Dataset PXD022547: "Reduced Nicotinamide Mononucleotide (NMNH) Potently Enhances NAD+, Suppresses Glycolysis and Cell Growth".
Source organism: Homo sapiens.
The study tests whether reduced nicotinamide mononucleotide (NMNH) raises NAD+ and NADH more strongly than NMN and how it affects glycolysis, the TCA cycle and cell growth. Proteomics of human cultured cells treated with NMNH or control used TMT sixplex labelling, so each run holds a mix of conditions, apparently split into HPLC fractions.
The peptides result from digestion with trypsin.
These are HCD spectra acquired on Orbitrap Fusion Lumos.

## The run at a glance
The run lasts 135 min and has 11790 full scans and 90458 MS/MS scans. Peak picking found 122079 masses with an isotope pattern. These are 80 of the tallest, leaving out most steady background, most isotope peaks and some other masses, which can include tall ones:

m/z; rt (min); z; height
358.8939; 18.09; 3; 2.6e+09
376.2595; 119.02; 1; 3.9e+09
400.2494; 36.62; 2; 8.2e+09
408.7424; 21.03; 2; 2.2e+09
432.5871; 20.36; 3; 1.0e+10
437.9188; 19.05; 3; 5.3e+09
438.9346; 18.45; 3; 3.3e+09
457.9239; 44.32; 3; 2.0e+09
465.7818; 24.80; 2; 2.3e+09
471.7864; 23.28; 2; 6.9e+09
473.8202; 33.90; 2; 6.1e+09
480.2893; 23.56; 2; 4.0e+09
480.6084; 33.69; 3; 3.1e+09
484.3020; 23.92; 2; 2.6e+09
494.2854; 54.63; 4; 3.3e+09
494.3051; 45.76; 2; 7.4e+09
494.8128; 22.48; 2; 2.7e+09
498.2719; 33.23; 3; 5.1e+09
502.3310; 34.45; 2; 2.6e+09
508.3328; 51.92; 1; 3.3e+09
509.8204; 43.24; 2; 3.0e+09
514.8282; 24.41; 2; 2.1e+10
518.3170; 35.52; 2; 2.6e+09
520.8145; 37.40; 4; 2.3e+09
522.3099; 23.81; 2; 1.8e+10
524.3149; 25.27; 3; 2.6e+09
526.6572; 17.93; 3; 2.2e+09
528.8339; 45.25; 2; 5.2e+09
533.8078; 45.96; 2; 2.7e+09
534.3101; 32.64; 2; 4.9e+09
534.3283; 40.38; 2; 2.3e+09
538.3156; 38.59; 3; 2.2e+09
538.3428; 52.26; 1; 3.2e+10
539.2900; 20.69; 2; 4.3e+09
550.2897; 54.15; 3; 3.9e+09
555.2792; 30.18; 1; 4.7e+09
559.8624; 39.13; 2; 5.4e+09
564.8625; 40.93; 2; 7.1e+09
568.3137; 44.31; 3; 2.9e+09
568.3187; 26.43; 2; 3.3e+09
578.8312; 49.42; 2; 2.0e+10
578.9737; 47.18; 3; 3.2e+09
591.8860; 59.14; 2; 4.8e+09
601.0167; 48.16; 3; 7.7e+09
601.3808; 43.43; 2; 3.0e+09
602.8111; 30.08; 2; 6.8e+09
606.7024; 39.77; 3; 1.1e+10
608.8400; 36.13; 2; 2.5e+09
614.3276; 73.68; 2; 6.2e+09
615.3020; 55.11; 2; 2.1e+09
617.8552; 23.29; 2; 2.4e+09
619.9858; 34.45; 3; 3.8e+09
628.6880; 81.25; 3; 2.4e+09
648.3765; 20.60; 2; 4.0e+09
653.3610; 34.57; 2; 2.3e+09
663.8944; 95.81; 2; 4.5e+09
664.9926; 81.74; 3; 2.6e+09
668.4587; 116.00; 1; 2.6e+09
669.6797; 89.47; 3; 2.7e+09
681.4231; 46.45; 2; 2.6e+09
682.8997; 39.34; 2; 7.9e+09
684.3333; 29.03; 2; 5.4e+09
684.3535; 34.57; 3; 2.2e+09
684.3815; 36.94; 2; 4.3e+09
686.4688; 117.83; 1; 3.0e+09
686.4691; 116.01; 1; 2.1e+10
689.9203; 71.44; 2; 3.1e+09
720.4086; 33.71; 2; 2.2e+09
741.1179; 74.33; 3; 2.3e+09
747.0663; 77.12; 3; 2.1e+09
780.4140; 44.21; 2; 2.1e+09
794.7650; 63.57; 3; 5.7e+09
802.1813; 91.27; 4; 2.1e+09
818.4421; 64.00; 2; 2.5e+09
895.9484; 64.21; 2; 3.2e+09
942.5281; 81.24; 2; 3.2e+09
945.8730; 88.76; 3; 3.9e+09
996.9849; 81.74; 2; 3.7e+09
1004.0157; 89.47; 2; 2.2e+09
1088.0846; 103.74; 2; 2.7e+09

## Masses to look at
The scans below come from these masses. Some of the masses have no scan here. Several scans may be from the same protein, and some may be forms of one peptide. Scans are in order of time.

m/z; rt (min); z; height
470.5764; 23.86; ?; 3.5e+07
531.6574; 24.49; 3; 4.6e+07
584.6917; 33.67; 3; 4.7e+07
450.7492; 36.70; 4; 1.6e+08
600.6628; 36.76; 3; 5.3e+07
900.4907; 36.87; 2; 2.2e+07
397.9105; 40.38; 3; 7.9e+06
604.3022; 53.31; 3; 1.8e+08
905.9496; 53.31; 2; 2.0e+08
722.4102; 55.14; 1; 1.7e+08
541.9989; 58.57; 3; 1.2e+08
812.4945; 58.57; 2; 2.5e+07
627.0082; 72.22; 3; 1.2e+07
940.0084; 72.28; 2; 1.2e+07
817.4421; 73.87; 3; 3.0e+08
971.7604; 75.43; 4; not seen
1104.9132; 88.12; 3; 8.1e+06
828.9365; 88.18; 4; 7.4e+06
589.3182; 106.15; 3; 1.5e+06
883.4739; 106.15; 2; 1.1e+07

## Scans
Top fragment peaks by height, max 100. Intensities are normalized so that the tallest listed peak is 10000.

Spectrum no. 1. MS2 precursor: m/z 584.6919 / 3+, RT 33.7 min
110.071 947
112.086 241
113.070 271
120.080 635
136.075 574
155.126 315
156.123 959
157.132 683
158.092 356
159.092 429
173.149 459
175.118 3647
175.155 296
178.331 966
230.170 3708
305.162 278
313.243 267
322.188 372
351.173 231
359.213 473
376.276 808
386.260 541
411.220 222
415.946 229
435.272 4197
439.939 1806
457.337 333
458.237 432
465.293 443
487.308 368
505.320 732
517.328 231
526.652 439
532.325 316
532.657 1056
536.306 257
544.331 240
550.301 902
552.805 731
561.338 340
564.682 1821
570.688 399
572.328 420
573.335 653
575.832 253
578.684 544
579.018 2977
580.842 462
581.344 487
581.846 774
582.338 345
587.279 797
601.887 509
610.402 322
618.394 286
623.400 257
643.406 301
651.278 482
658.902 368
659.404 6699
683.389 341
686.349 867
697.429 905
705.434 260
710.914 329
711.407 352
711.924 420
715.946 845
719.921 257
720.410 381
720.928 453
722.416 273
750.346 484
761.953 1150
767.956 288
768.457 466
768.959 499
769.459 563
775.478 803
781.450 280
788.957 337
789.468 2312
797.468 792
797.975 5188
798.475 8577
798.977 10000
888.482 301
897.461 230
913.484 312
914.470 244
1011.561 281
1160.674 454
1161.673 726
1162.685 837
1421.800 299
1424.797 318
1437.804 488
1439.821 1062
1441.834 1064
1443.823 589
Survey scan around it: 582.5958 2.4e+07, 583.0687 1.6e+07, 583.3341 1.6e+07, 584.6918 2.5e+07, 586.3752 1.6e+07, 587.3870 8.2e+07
Rank 1: (tmt)-EK(tmt)K(tmt)EDIFR
ID confidence: 95%
Peak annotations: 112.086 is immonium R-17 | 120.080 is immonium F | 158.092 is y1-17 | 175.118 is y1 | 230.170 is tag ion | 305.162 is y2-17 | 322.188 is y2 | 359.213 is b1 | 435.272 is y3 | 465.293 is y7^3 | 550.301 is y4 | 578.684 is prec-18^3 | 579.018 is prec-17^3 | 601.887 is b4^2 | 659.404 is b5^2 | 697.429 is y7^2 | 715.946 is b6^2 | 789.468 is b7^2

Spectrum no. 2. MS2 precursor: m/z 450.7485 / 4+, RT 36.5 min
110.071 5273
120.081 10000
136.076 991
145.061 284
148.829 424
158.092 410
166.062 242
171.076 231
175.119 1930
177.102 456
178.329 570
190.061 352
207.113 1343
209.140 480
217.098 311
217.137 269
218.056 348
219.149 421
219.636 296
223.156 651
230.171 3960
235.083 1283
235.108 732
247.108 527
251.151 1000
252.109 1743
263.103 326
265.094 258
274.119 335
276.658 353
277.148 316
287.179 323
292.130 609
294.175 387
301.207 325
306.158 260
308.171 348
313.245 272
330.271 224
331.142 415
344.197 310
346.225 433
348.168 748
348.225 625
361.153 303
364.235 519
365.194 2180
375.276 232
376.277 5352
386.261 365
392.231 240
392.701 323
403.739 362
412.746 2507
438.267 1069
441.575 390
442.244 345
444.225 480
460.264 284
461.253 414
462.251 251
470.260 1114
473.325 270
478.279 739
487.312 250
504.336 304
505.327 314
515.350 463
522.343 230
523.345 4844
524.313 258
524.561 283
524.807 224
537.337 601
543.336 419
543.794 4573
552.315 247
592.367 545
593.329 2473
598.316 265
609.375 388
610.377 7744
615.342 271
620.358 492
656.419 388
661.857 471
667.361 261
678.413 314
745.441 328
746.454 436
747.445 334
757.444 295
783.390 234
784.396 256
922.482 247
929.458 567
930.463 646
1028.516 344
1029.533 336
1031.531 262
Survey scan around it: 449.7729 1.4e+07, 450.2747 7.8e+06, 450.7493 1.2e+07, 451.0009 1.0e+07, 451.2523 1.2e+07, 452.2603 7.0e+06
Rank 1: NHLLHVFDEYK(tmt)R
ID confidence: 99%
Peak annotations: 110.071 is immonium H | 120.081 is immonium F | 136.076 is immonium Y | 158.092 is y1-17 | 175.119 is y1 | 223.156 is int. HL-28 | 230.171 is tag ion | 235.083 is b2-17 | 235.108 is int. FD-28 | 251.151 is int. HL | 252.109 is b2 | 263.103 is int. FD | 308.171 is b5^2 | 348.168 is b3-17 | 348.225 is y3^2 | 364.235 is int. HLL | 365.194 is b3 | 403.739 is y4-18^2 | 412.746 is y4^2 | 441.575 is y8^3 | 460.264 is b4-18 | 461.253 is b4-17 | 470.260 is y5^2 | 478.279 is b4 | 515.350 is y2-17 | 543.794 is y6^2 | 593.329 is y7^2 | 598.316 is b5-17 | 615.342 is b5 | 661.857 is y8^2 | 678.413 is y3-17 | 922.482 is y5-17

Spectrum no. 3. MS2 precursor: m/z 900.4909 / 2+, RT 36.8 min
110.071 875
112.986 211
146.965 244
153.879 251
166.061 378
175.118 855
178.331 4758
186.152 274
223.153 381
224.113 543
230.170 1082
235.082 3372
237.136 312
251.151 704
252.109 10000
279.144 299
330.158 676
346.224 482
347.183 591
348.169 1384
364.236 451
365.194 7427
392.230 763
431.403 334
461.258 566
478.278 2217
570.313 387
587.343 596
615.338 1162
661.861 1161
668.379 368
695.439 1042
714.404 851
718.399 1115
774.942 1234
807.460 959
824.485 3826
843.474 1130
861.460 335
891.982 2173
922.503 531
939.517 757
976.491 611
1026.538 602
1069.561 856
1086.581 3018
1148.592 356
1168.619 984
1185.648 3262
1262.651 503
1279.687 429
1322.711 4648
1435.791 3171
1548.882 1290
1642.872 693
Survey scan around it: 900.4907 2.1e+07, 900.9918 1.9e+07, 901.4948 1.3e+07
The same neutral mass as scan 2, in a different charge state and at about the same time. The peaks in common include scan 2's b2, b3, b4, b5, y1 and y8^2.
Rank 1: NHLLHVFDEYK(tmt)R
ID confidence: 99%
Peak annotations: 110.071 is immonium H | 175.118 is y1 | 224.113 is a2 | 230.170 is tag ion | 235.082 is b2-17 | 237.136 is int. HV | 251.151 is int. HL | 252.109 is b2 | 347.183 is b3-18 | 348.169 is b3-17 | 364.236 is int. HLL | 365.194 is b3 | 461.258 is b4-17 | 478.278 is b4 | 587.343 is a5 | 615.338 is b5 | 661.861 is y8^2 | 695.439 is y3 | 714.404 is b6 | 718.399 is y9^2 | 774.942 is y10^2 | 807.460 is y4-17 | 824.485 is y4 | 843.474 is y11^2 | 891.982 is prec-17^2 | 939.517 is y5 | 976.491 is b8 | 1069.561 is y6-17 | 1086.581 is y6 | 1168.619 is y7-17 | 1185.648 is y7 | 1322.711 is y8 | 1435.791 is y9 | 1548.882 is y10

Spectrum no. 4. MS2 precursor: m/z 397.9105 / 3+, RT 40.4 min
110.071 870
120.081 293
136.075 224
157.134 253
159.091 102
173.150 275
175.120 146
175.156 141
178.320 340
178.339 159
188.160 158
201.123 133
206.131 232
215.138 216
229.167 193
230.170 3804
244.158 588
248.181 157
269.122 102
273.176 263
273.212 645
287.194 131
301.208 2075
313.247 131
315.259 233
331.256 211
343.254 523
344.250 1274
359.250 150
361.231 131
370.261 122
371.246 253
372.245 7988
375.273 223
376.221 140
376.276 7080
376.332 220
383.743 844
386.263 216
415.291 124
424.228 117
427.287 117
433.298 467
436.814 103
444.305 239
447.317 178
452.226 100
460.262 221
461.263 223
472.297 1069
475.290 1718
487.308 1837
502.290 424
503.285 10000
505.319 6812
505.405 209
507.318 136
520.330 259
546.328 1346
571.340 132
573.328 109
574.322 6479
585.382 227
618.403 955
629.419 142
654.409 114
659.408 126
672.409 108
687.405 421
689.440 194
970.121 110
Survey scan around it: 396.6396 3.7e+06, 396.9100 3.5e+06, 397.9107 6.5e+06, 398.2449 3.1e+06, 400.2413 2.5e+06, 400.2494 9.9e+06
Rank 1: (tmt)-AAMALEK(tmt)
ID confidence: 99%
Peak annotations: 230.170 is tag ion | 244.158 is y2-18^2 | 273.212 is a1 | 301.208 is b1 | 344.250 is a2 | 359.250 is y1-17 | 372.245 is b2 | 376.276 is y1 | 475.290 is a3 | 487.308 is y2-18 | 503.285 is b3 | 505.319 is y2 | 546.328 is a4 | 574.322 is b4 | 618.403 is y3 | 659.408 is a5 | 672.409 is y4-17 | 687.405 is b5 | 689.440 is y4

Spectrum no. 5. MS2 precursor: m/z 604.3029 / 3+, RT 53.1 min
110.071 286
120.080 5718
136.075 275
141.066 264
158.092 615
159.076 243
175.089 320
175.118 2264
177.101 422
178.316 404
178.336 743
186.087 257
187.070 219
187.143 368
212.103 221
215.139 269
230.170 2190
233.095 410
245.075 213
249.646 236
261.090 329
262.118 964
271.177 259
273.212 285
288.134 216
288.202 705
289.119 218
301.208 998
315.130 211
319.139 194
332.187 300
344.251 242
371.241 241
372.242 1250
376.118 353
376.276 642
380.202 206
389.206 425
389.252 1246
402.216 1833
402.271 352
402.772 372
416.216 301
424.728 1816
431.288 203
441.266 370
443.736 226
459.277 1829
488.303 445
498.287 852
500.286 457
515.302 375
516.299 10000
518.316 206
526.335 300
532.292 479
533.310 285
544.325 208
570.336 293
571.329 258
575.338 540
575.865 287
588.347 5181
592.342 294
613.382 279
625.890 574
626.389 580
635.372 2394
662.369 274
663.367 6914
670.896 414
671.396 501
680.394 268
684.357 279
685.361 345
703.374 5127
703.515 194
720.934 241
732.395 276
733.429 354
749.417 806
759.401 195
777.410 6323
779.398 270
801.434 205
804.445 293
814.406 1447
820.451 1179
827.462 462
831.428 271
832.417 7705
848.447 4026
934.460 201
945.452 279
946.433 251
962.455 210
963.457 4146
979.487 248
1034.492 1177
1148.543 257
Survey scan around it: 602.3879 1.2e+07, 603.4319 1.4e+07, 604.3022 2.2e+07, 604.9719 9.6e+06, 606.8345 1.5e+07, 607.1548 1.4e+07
Rank 1: (tmt)-AASGFNAMEDAQTLR
ID confidence: 99%
Peak annotations: 120.080 is immonium F | 141.066 is int. AS-18 | 158.092 is y1-17 | 159.076 is int. AS | 175.118 is y1 | 186.087 is int. NA | 187.070 is int. DA | 187.143 is int. TL-28 | 215.139 is int. TL | 230.170 is tag ion | 233.095 is int. ME-28 | 245.075 is int. ED | 261.090 is int. ME | 262.118 is int. FN | 271.177 is y2-17 | 273.212 is a1 | 288.202 is y2 | 301.208 is b1 | 315.130 is int. DAQ | 319.139 is int. GFN | 344.251 is a2 | 371.241 is y3-18 | 372.242 is b2 | 376.118 is int. MED | 389.252 is y3 | 441.266 is b3-18 | 459.277 is b3 | 488.303 is a4 | 498.287 is b4-18 | 500.286 is y4-17 | 516.299 is b4 | 570.336 is y5-18 | 588.347 is y5 | 635.372 is a5 | 663.367 is b5 | 685.361 is y6-18 | 703.374 is y6 | 749.417 is a6 | 759.401 is b6-18 | 777.410 is b6 | 814.406 is y7-18 | 820.451 is a7 | 831.428 is b7-17 | 832.417 is y7 | 848.447 is b7 | 945.452 is y8-18 | 946.433 is y8-17 | 962.455 is b8-17 | 963.457 is y8 | 979.487 is b8 | 1034.492 is y9 | 1148.543 is y10

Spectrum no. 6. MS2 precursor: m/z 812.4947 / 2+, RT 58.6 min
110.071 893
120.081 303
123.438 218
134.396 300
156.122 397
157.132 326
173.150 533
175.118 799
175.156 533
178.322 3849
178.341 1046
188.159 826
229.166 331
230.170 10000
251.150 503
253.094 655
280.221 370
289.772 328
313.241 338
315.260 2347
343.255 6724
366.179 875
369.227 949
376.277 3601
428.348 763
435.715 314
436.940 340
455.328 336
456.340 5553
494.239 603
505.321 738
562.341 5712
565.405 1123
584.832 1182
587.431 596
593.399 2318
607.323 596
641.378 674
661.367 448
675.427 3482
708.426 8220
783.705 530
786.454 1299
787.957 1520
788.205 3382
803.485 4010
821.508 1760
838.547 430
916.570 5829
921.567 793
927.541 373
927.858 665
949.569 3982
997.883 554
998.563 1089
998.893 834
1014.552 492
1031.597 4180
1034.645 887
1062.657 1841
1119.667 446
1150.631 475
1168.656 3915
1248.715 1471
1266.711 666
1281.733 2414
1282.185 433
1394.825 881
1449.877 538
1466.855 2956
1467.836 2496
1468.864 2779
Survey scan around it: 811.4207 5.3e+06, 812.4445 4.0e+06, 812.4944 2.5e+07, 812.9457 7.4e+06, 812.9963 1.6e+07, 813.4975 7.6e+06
Rank 1: (tmt)-LLHDLQIGEK(tmt)
ID confidence: 99%
Peak annotations: 110.071 is immonium H | 230.170 is tag ion | 251.150 is int. LH | 253.094 is int. HD | 315.260 is a1 | 343.255 is b1 | 366.179 is int. LHD | 376.277 is y1 | 428.348 is a2 | 456.340 is b2 | 494.239 is int. HDLQ | 505.321 is y2 | 562.341 is y3 | 565.405 is a3 | 584.832 is y8^2 | 593.399 is b3 | 641.378 is y9^2 | 675.427 is y4 | 708.426 is b4 | 786.454 is y5-17 | 803.485 is y5 | 821.508 is b5 | 916.570 is y6 | 949.569 is b6 | 1031.597 is y7 | 1062.657 is b7 | 1119.667 is b8 | 1168.656 is y8 | 1248.715 is b9 | 1281.733 is y9

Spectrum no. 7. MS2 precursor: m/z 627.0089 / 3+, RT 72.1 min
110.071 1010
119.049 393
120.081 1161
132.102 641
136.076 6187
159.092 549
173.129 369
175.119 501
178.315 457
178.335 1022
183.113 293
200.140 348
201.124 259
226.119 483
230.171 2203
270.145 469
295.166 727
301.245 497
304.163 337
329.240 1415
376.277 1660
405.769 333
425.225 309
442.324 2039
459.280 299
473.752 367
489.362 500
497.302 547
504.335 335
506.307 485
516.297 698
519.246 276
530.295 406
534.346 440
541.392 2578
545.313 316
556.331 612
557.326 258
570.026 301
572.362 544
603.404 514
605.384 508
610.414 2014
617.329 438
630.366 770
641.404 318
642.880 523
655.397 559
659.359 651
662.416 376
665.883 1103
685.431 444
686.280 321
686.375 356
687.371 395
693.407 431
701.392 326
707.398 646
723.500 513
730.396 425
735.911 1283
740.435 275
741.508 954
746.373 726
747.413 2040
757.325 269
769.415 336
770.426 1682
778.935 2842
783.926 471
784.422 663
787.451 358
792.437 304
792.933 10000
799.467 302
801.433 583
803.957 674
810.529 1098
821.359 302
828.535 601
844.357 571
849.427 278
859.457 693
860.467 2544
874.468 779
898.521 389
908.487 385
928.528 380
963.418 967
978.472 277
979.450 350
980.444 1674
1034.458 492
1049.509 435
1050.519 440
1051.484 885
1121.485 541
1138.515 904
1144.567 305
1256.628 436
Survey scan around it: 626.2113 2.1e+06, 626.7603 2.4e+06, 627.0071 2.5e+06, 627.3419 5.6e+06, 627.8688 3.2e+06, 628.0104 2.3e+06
Rank 1: (tmt)-VLVSLSAGGRDEGNYL
ID confidence: 99%
Peak annotations: 132.102 is y1 | 136.076 is immonium Y | 173.129 is int. SL-28 | 183.113 is int. SL-18 | 201.124 is int. SL | 230.171 is tag ion | 295.166 is y2 | 301.245 is a1 | 329.240 is b1 | 442.324 is b2 | 541.392 is b3 | 610.414 is b4-18 | 642.880 is b11^2 | 707.398 is b12^2 | 723.500 is b5-18 | 735.911 is b13^2 | 741.508 is b5 | 783.926 is b14-18^2 | 784.422 is b14-17^2 | 792.933 is b14^2 | 810.529 is b6-18 | 828.535 is b6 | 874.468 is b15^2 | 963.418 is y9-17 | 980.444 is y9 | 1034.458 is y10-17 | 1051.484 is y10 | 1121.485 is y11-17 | 1138.515 is y11

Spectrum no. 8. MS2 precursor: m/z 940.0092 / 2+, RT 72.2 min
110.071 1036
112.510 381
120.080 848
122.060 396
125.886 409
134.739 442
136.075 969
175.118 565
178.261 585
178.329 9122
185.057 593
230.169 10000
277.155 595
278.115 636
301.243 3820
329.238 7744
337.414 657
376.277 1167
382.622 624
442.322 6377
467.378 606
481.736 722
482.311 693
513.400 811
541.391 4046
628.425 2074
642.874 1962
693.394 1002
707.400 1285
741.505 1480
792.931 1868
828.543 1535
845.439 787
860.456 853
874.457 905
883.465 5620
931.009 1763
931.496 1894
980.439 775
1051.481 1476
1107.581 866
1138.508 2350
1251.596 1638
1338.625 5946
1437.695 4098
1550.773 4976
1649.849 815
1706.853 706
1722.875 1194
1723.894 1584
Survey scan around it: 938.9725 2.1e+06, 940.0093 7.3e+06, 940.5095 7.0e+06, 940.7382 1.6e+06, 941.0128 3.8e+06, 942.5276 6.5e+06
The same neutral mass as scan 7, in a different charge state and at about the same time. Recurring here: scan 7's b6, b11^2, b12^2, b14^2, b15^2, y9, y10 and y11.
Rank 1: (tmt)-VLVSLSAGGRDEGNYL
ID confidence: 99%
Peak annotations: 136.075 is immonium Y | 230.169 is tag ion | 277.155 is y2-18 | 278.115 is int. NY | 301.243 is a1 | 329.238 is b1 | 442.322 is b2 | 513.400 is a3 | 541.391 is b3 | 628.425 is b4 | 642.874 is b11^2 | 707.400 is b12^2 | 741.505 is b5 | 792.931 is b14^2 | 828.543 is b6 | 874.457 is b15^2 | 931.009 is prec-18^2 | 931.496 is prec-17^2 | 980.439 is y9 | 1051.481 is y10 | 1138.508 is y11 | 1251.596 is y12 | 1338.625 is y13 | 1437.695 is y14 | 1550.773 is y15

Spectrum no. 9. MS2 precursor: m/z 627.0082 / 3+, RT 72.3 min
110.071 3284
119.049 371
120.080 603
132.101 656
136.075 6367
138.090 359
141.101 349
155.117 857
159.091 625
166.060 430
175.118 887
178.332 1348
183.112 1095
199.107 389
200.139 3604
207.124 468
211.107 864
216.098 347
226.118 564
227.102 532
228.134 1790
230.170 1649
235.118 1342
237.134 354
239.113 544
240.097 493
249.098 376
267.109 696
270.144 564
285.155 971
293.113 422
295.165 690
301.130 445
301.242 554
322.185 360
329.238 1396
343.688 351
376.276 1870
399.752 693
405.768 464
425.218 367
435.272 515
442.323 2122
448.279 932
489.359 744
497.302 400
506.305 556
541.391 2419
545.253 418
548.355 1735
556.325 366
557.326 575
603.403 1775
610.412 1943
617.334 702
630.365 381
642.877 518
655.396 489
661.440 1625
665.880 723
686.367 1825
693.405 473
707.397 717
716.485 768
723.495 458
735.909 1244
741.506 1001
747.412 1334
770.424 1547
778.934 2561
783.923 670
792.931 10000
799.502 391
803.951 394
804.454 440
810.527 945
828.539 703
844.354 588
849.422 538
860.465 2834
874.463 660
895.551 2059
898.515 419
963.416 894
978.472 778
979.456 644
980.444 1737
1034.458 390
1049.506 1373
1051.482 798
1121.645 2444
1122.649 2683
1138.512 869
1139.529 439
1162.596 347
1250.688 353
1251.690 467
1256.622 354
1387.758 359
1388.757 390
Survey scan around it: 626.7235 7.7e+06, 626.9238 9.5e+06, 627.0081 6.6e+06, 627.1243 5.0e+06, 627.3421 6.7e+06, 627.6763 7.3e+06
Same neutral mass as scan 8, at another charge and at about the same time. The peaks in common include that scan's b6, b11^2, b12^2, b14^2, b15^2, y9, y10 and y11.
Rank 1: (tmt)-VLVSLSAGGRDEGNYL
ID confidence: 99%
Peak annotations: 132.101 is y1 | 136.075 is immonium Y | 216.098 is int. SAG | 230.170 is tag ion | 295.165 is y2 | 301.242 is a1 | 329.238 is b1 | 442.323 is b2 | 541.391 is b3 | 610.412 is b4-18 | 642.877 is b11^2 | 707.397 is b12^2 | 723.495 is b5-18 | 735.909 is b13^2 | 741.506 is b5 | 783.923 is b14-18^2 | 792.931 is b14^2 | 810.527 is b6-18 | 828.539 is b6 | 874.463 is b15^2 | 963.416 is y9-17 | 980.444 is y9 | 1034.458 is y10-17 | 1051.482 is y10 | 1138.512 is y11

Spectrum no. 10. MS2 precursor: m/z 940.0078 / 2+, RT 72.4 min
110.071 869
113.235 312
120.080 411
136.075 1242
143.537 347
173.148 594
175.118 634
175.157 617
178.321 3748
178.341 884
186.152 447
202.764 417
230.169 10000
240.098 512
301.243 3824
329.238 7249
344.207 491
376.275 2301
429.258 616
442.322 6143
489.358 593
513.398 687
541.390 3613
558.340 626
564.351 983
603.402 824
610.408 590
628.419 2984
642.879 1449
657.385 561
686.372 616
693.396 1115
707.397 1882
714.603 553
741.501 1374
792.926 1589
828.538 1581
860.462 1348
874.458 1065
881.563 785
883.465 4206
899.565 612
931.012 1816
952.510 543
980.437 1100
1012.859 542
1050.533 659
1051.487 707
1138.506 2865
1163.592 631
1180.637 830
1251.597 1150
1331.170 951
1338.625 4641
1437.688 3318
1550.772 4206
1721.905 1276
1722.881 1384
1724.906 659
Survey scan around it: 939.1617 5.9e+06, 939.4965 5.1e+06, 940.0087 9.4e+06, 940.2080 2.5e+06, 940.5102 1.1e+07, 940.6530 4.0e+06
The same neutral mass as scan 9, at another charge and at about the same time. The peaks in common include scan 9's b6, b11^2, b12^2, b14^2, b15^2, y9, y10 and y11.
Rank 1: (tmt)-VLVSLSAGGRDEGNYL
ID confidence: 99%
Peak annotations: 136.075 is immonium Y | 230.169 is tag ion | 301.243 is a1 | 329.238 is b1 | 442.322 is b2 | 513.398 is a3 | 541.390 is b3 | 610.408 is b4-18 | 628.419 is b4 | 642.879 is b11^2 | 707.397 is b12^2 | 741.501 is b5 | 792.926 is b14^2 | 828.538 is b6 | 874.458 is b15^2 | 881.563 is b7-18 | 899.565 is b7 | 931.012 is prec-18^2 | 980.437 is y9 | 1051.487 is y10 | 1138.506 is y11 | 1251.597 is y12 | 1338.625 is y13 | 1437.688 is y14 | 1550.772 is y15

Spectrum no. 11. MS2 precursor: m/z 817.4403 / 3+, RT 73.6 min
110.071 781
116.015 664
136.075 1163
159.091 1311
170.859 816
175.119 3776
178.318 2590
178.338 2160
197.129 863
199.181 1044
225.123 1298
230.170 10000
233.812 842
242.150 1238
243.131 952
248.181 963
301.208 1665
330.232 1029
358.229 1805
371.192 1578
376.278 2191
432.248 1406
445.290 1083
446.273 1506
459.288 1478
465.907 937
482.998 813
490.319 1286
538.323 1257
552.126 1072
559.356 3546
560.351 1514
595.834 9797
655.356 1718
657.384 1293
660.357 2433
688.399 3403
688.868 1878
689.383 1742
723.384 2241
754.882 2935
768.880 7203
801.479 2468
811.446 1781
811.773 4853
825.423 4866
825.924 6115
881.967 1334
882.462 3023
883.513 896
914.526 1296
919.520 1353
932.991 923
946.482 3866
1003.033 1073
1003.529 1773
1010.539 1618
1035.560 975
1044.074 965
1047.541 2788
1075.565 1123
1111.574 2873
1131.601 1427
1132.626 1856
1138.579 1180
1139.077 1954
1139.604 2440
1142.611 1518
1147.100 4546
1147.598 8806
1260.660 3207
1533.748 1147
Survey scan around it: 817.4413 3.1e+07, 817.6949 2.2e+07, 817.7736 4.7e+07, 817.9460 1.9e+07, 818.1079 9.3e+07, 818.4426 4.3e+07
Rank 1: (tmt)-AMK(tmt)GAGTDEGC(cam)LIEILASR
ID confidence: 99%
Peak annotations: 175.119 is y1 | 230.170 is tag ion | 301.208 is b1 | 432.248 is b2 | 446.273 is y4 | 459.288 is b5^2 | 538.323 is b7^2 | 559.356 is y5 | 595.834 is b8^2 | 660.357 is b9^2 | 688.399 is y6 | 688.868 is b10^2 | 768.880 is b11^2 | 801.479 is y7 | 811.446 is prec-18^3 | 811.773 is prec-17^3 | 825.423 is b12^2 | 825.924 is b12^2 M+1 | 881.967 is b13^2 | 946.482 is b14^2 | 1003.033 is b15^2 | 1003.529 is b15^2 M+1 | 1075.565 is y18^2 | 1260.660 is y11 | 1533.748 is y14

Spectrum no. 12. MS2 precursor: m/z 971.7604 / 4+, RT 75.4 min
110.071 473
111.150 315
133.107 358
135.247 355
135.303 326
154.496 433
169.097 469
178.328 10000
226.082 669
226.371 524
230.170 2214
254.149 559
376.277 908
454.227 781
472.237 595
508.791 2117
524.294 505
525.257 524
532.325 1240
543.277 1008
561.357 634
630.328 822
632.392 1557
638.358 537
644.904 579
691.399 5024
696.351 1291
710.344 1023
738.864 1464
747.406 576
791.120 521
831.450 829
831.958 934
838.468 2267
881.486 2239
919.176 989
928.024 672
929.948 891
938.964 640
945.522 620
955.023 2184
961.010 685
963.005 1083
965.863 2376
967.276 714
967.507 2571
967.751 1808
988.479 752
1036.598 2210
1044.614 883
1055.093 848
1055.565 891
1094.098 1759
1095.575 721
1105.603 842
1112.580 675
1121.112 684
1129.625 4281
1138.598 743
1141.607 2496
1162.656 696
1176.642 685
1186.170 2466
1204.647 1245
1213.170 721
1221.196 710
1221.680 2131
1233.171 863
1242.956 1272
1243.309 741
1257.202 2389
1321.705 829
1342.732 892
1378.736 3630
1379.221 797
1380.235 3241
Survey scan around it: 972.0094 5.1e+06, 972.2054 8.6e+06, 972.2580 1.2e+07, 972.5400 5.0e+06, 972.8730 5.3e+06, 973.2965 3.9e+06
Rank 1: (tmt)-AK(tmt)ENDENC(cam)GPTTTVFVGNISEK(tmt)ASDMLIR
ID confidence: 90%
Peak annotations: 230.170 is tag ion | 508.791 is b5^2 | 532.325 is y4 | 630.328 is b7^2 | 710.344 is b8^2 | 738.864 is b9^2 | 831.958 is y13^2 | 881.486 is y14^2 | 929.948 is b13-18^2 | 938.964 is b13^2 | 955.023 is y15^2 | 967.507 is prec-17^4 | 967.751 is prec-17^4 M+1 | 988.479 is b14^2 | 1055.093 is y17^2 | 1105.603 is y18^2 | 1204.647 is y20^2 | 1233.171 is y21^2 | 1378.736 is y10

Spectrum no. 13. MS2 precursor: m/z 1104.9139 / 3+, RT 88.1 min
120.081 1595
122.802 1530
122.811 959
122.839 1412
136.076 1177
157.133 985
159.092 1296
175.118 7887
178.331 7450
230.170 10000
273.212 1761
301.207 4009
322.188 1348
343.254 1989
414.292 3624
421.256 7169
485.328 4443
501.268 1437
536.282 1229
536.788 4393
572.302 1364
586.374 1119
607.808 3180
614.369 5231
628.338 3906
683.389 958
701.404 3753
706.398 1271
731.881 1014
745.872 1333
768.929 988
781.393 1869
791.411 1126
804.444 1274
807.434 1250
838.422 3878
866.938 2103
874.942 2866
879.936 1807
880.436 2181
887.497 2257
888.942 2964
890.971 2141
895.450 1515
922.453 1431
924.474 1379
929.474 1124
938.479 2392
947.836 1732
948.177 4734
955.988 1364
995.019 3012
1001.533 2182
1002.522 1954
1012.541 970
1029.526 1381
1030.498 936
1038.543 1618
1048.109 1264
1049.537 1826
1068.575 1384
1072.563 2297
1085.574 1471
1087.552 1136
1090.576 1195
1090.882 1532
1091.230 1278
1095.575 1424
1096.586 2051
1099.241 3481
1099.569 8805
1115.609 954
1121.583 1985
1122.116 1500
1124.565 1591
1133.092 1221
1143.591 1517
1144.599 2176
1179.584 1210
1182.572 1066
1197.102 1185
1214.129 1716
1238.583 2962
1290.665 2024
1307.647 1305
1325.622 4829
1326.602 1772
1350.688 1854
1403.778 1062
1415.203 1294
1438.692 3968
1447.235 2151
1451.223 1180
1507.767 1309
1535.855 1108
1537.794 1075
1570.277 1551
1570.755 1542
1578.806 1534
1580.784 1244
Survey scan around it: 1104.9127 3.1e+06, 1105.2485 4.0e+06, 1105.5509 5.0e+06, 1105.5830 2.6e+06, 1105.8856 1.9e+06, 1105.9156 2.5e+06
Rank 1: (tmt)-ALAESWNAAFLESSAK(tmt)ENQTAVDVFR
ID confidence: 99%
Peak annotations: 120.081 is immonium F | 159.092 is immonium W | 175.118 is y1 | 230.170 is tag ion | 273.212 is a1 | 301.207 is b1 | 322.188 is y2 | 414.292 is b2 | 421.256 is y3 | 485.328 is b3 | 536.282 is y4 | 586.374 is a4 | 614.369 is b4 | 683.389 is b5-18 | 701.404 is b5 | 706.398 is y6 | 807.434 is y7 | 887.497 is b6 | 890.971 is y14^2 | 1001.533 is b7 | 1049.537 is y9 | 1072.563 is b8 | 1085.574 is y17^2 | 1099.241 is prec-17^3 | 1099.569 is prec-17^3 M+1 | 1115.609 is a9 | 1143.591 is b9 | 1290.665 is b10 | 1535.855 is y11

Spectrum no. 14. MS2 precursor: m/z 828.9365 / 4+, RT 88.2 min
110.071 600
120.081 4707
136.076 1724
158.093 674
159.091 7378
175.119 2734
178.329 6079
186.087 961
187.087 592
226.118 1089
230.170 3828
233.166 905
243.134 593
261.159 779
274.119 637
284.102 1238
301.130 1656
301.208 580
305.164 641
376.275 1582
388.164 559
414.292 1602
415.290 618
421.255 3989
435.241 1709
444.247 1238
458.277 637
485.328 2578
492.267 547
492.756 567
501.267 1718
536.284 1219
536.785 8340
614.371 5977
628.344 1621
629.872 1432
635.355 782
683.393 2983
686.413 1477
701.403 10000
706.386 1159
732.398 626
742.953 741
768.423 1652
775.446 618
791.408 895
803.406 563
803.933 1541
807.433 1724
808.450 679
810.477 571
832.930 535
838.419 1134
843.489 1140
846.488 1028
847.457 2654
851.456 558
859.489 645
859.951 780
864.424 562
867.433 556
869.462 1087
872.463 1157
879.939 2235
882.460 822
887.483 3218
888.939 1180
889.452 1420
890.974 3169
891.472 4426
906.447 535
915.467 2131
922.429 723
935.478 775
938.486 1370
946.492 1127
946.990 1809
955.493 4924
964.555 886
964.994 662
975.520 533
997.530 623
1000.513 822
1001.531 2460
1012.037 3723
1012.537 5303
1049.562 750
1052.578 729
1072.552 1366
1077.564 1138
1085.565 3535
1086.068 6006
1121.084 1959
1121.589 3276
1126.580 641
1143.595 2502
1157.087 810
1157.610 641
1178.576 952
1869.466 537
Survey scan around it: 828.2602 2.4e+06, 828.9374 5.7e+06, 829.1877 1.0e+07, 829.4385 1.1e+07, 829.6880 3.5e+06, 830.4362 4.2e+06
The same neutral mass as scan 13, at another charge and at about the same time. The peaks in common include scan 13's b9, y1, y3, y4, y6, y7, y14^2 and y17^2.
Rank 1: (tmt)-ALAESWNAAFLESSAK(tmt)ENQTAVDVFR
ID confidence: 99%
Peak annotations: 120.081 is immonium F | 158.093 is y1-17 | 159.091 is immonium W | 175.119 is y1 | 186.087 is int. NA | 230.170 is tag ion | 233.166 is int. FL-28 | 243.134 is int. LE | 261.159 is int. FL | 274.119 is int. SW | 301.130 is int. WN | 301.208 is b1 | 305.164 is y2-17 | 388.164 is int. SWN | 414.292 is b2 | 421.255 is y3 | 485.328 is b3 | 536.284 is y4 | 614.371 is b4 | 635.355 is y5 | 683.393 is b5-18 | 701.403 is b5 | 706.386 is y6 | 768.423 is y11^2 | 803.933 is y12^2 | 807.433 is y7 | 847.457 is y13^2 | 859.489 is a6 | 869.462 is b6-18 | 882.460 is y14-17^2 | 887.483 is b6 | 890.974 is y14^2 | 891.472 is y14^2 M+1 | 946.492 is y15-18^2 | 946.990 is y15-17^2 | 955.493 is y15^2 | 1001.531 is b7 | 1012.037 is y16^2 | 1012.537 is y16^2 M+1 | 1072.552 is b8 | 1085.565 is y17^2 | 1086.068 is y17^2 M+1 | 1121.084 is y18^2 | 1121.589 is y18^2 M+1 | 1126.580 is b9-17 | 1143.595 is b9 | 1178.576 is y10

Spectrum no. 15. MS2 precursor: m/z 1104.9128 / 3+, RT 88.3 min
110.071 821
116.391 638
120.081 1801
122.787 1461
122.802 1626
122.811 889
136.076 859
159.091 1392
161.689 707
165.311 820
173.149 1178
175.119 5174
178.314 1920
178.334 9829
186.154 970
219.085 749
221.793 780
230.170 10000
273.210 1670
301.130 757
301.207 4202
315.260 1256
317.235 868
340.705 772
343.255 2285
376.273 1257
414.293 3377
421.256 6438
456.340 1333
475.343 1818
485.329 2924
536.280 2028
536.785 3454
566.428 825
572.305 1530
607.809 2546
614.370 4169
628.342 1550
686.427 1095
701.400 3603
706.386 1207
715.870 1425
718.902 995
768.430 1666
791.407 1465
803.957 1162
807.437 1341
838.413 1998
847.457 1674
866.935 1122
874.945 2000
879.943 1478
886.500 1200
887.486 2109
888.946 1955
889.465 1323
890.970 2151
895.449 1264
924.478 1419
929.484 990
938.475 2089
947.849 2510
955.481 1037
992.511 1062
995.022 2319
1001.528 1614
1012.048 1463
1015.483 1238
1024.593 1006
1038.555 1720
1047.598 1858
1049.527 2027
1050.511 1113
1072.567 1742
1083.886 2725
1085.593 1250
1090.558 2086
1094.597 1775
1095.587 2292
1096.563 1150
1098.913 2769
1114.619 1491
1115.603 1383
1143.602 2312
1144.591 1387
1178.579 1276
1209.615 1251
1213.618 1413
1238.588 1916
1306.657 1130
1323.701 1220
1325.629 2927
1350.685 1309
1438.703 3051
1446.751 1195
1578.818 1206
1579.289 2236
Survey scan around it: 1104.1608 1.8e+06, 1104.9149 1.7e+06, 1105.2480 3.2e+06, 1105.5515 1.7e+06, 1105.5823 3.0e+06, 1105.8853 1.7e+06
Same neutral mass as scan 14, in a different charge state and at about the same time. Recurring here: scan 14's y6, y7, y10, y11^2, y13^2, y14^2, y15^2 and y16^2.
Rank 1: (tmt)-ALAESWNAAFLESSAK(tmt)ENQTAVDVFR
ID confidence: 99%
Peak annotations: 120.081 is immonium F | 159.091 is immonium W | 175.119 is y1 | 230.170 is tag ion | 273.210 is a1 | 301.207 is b1 | 414.293 is b2 | 421.256 is y3 | 485.329 is b3 | 536.280 is y4 | 614.370 is b4 | 701.400 is b5 | 706.386 is y6 | 768.430 is y11^2 | 803.957 is y12^2 | 807.437 is y7 | 847.457 is y13^2 | 887.486 is b6 | 890.970 is y14^2 | 955.481 is y15^2 | 1001.528 is b7 | 1012.048 is y16^2 | 1049.527 is y9 | 1072.567 is b8 | 1098.913 is prec-18^3 | 1115.603 is a9 | 1143.602 is b9 | 1178.579 is y10 | 1213.618 is y20^2 | 1306.657 is y21^2 | 1446.751 is b23^2

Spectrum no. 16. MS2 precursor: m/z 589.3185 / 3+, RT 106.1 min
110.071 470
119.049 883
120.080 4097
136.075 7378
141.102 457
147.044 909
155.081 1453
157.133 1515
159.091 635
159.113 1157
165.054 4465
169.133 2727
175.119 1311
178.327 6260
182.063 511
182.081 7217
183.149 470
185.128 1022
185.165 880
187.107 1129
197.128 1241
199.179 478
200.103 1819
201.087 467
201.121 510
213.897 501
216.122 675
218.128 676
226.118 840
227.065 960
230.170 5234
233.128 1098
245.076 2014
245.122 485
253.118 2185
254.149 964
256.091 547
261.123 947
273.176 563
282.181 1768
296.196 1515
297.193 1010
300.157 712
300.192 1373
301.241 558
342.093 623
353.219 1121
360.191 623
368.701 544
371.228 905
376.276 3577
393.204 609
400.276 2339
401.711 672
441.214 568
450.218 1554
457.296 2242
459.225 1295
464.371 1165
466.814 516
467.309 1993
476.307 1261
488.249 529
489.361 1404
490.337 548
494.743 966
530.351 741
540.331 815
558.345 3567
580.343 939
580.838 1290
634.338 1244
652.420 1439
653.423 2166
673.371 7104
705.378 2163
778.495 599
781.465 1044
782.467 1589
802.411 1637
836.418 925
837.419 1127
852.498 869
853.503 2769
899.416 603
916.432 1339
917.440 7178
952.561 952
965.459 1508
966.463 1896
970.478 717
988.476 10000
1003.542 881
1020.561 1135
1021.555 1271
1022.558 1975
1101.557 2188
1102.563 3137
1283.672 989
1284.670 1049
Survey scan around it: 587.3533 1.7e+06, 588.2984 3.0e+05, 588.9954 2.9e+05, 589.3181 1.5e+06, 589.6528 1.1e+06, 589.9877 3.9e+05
Rank 1: (tmt)-GLGTDEDAIISVLAY
ID confidence: 99%
Peak annotations: 136.075 is immonium Y | 182.081 is y1 | 230.170 is tag ion | 253.118 is y2 | 282.181 is int. ISV-18 | 300.157 is int. DAI | 300.192 is int. ISV | 371.228 is int. SVLA | 400.276 is b2 | 457.296 is b3 | 530.351 is a4 | 540.331 is b4-18 | 558.345 is b4 | 673.371 is b5 | 802.411 is b6 | 917.440 is b7 | 988.476 is b8 | 1101.557 is b9 | 1283.672 is b11-18 | 1284.670 is b11-18 M+1

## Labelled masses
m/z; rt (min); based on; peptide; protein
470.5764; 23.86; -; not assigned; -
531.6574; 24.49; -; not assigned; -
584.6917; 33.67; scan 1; (tmt)-EK(tmt)K(tmt)EDIFR; RBM25
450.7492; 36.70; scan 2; NHLLHVFDEYK(tmt)R; ANXA4
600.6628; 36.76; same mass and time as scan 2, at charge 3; NHLLHVFDEYK(tmt)R; ANXA4
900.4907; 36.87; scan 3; NHLLHVFDEYK(tmt)R; ANXA4
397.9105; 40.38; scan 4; (tmt)-AAMALEK(tmt); FTL
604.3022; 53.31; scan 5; (tmt)-AASGFNAMEDAQTLR; ANXA4
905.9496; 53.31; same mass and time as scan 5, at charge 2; (tmt)-AASGFNAMEDAQTLR; ANXA4
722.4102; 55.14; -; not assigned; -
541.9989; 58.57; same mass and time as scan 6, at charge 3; (tmt)-LLHDLQIGEK(tmt); RBM25
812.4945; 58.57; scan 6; (tmt)-LLHDLQIGEK(tmt); RBM25
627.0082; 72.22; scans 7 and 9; (tmt)-VLVSLSAGGRDEGNYL; ANXA4
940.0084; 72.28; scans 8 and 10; (tmt)-VLVSLSAGGRDEGNYL; ANXA4
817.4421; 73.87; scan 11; (tmt)-AMK(tmt)GAGTDEGC(cam)LIEILASR; ANXA4
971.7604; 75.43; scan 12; (tmt)-AK(tmt)ENDENC(cam)GPTTTVFVGNISEK(tmt)ASDMLIR; RBM25
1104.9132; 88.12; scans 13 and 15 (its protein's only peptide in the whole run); (tmt)-ALAESWNAAFLESSAK(tmt)ENQTAVDVFR; RHEB (rests on one peptide)
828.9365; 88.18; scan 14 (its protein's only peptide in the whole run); (tmt)-ALAESWNAAFLESSAK(tmt)ENQTAVDVFR; RHEB (rests on one peptide)
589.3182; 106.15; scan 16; (tmt)-GLGTDEDAIISVLAY; ANXA4
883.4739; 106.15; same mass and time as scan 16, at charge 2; (tmt)-GLGTDEDAIISVLAY; ANXA4

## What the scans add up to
- Scans 1, 6 and 12: 3 peptides of RNA-binding protein 25 (RBM25, P49756). These scans cover residues 76-104, 146-155 and 239-246 of its 843 residues.
- Scans 2, 3, 5, 7, 8, 9, 10, 11 and 16: 5 peptides of Annexin A4 (ANXA4, P09525). These scans cover residues 10-24, 29-43, 98-116, 151-166 and 203-214 of its 319 residues.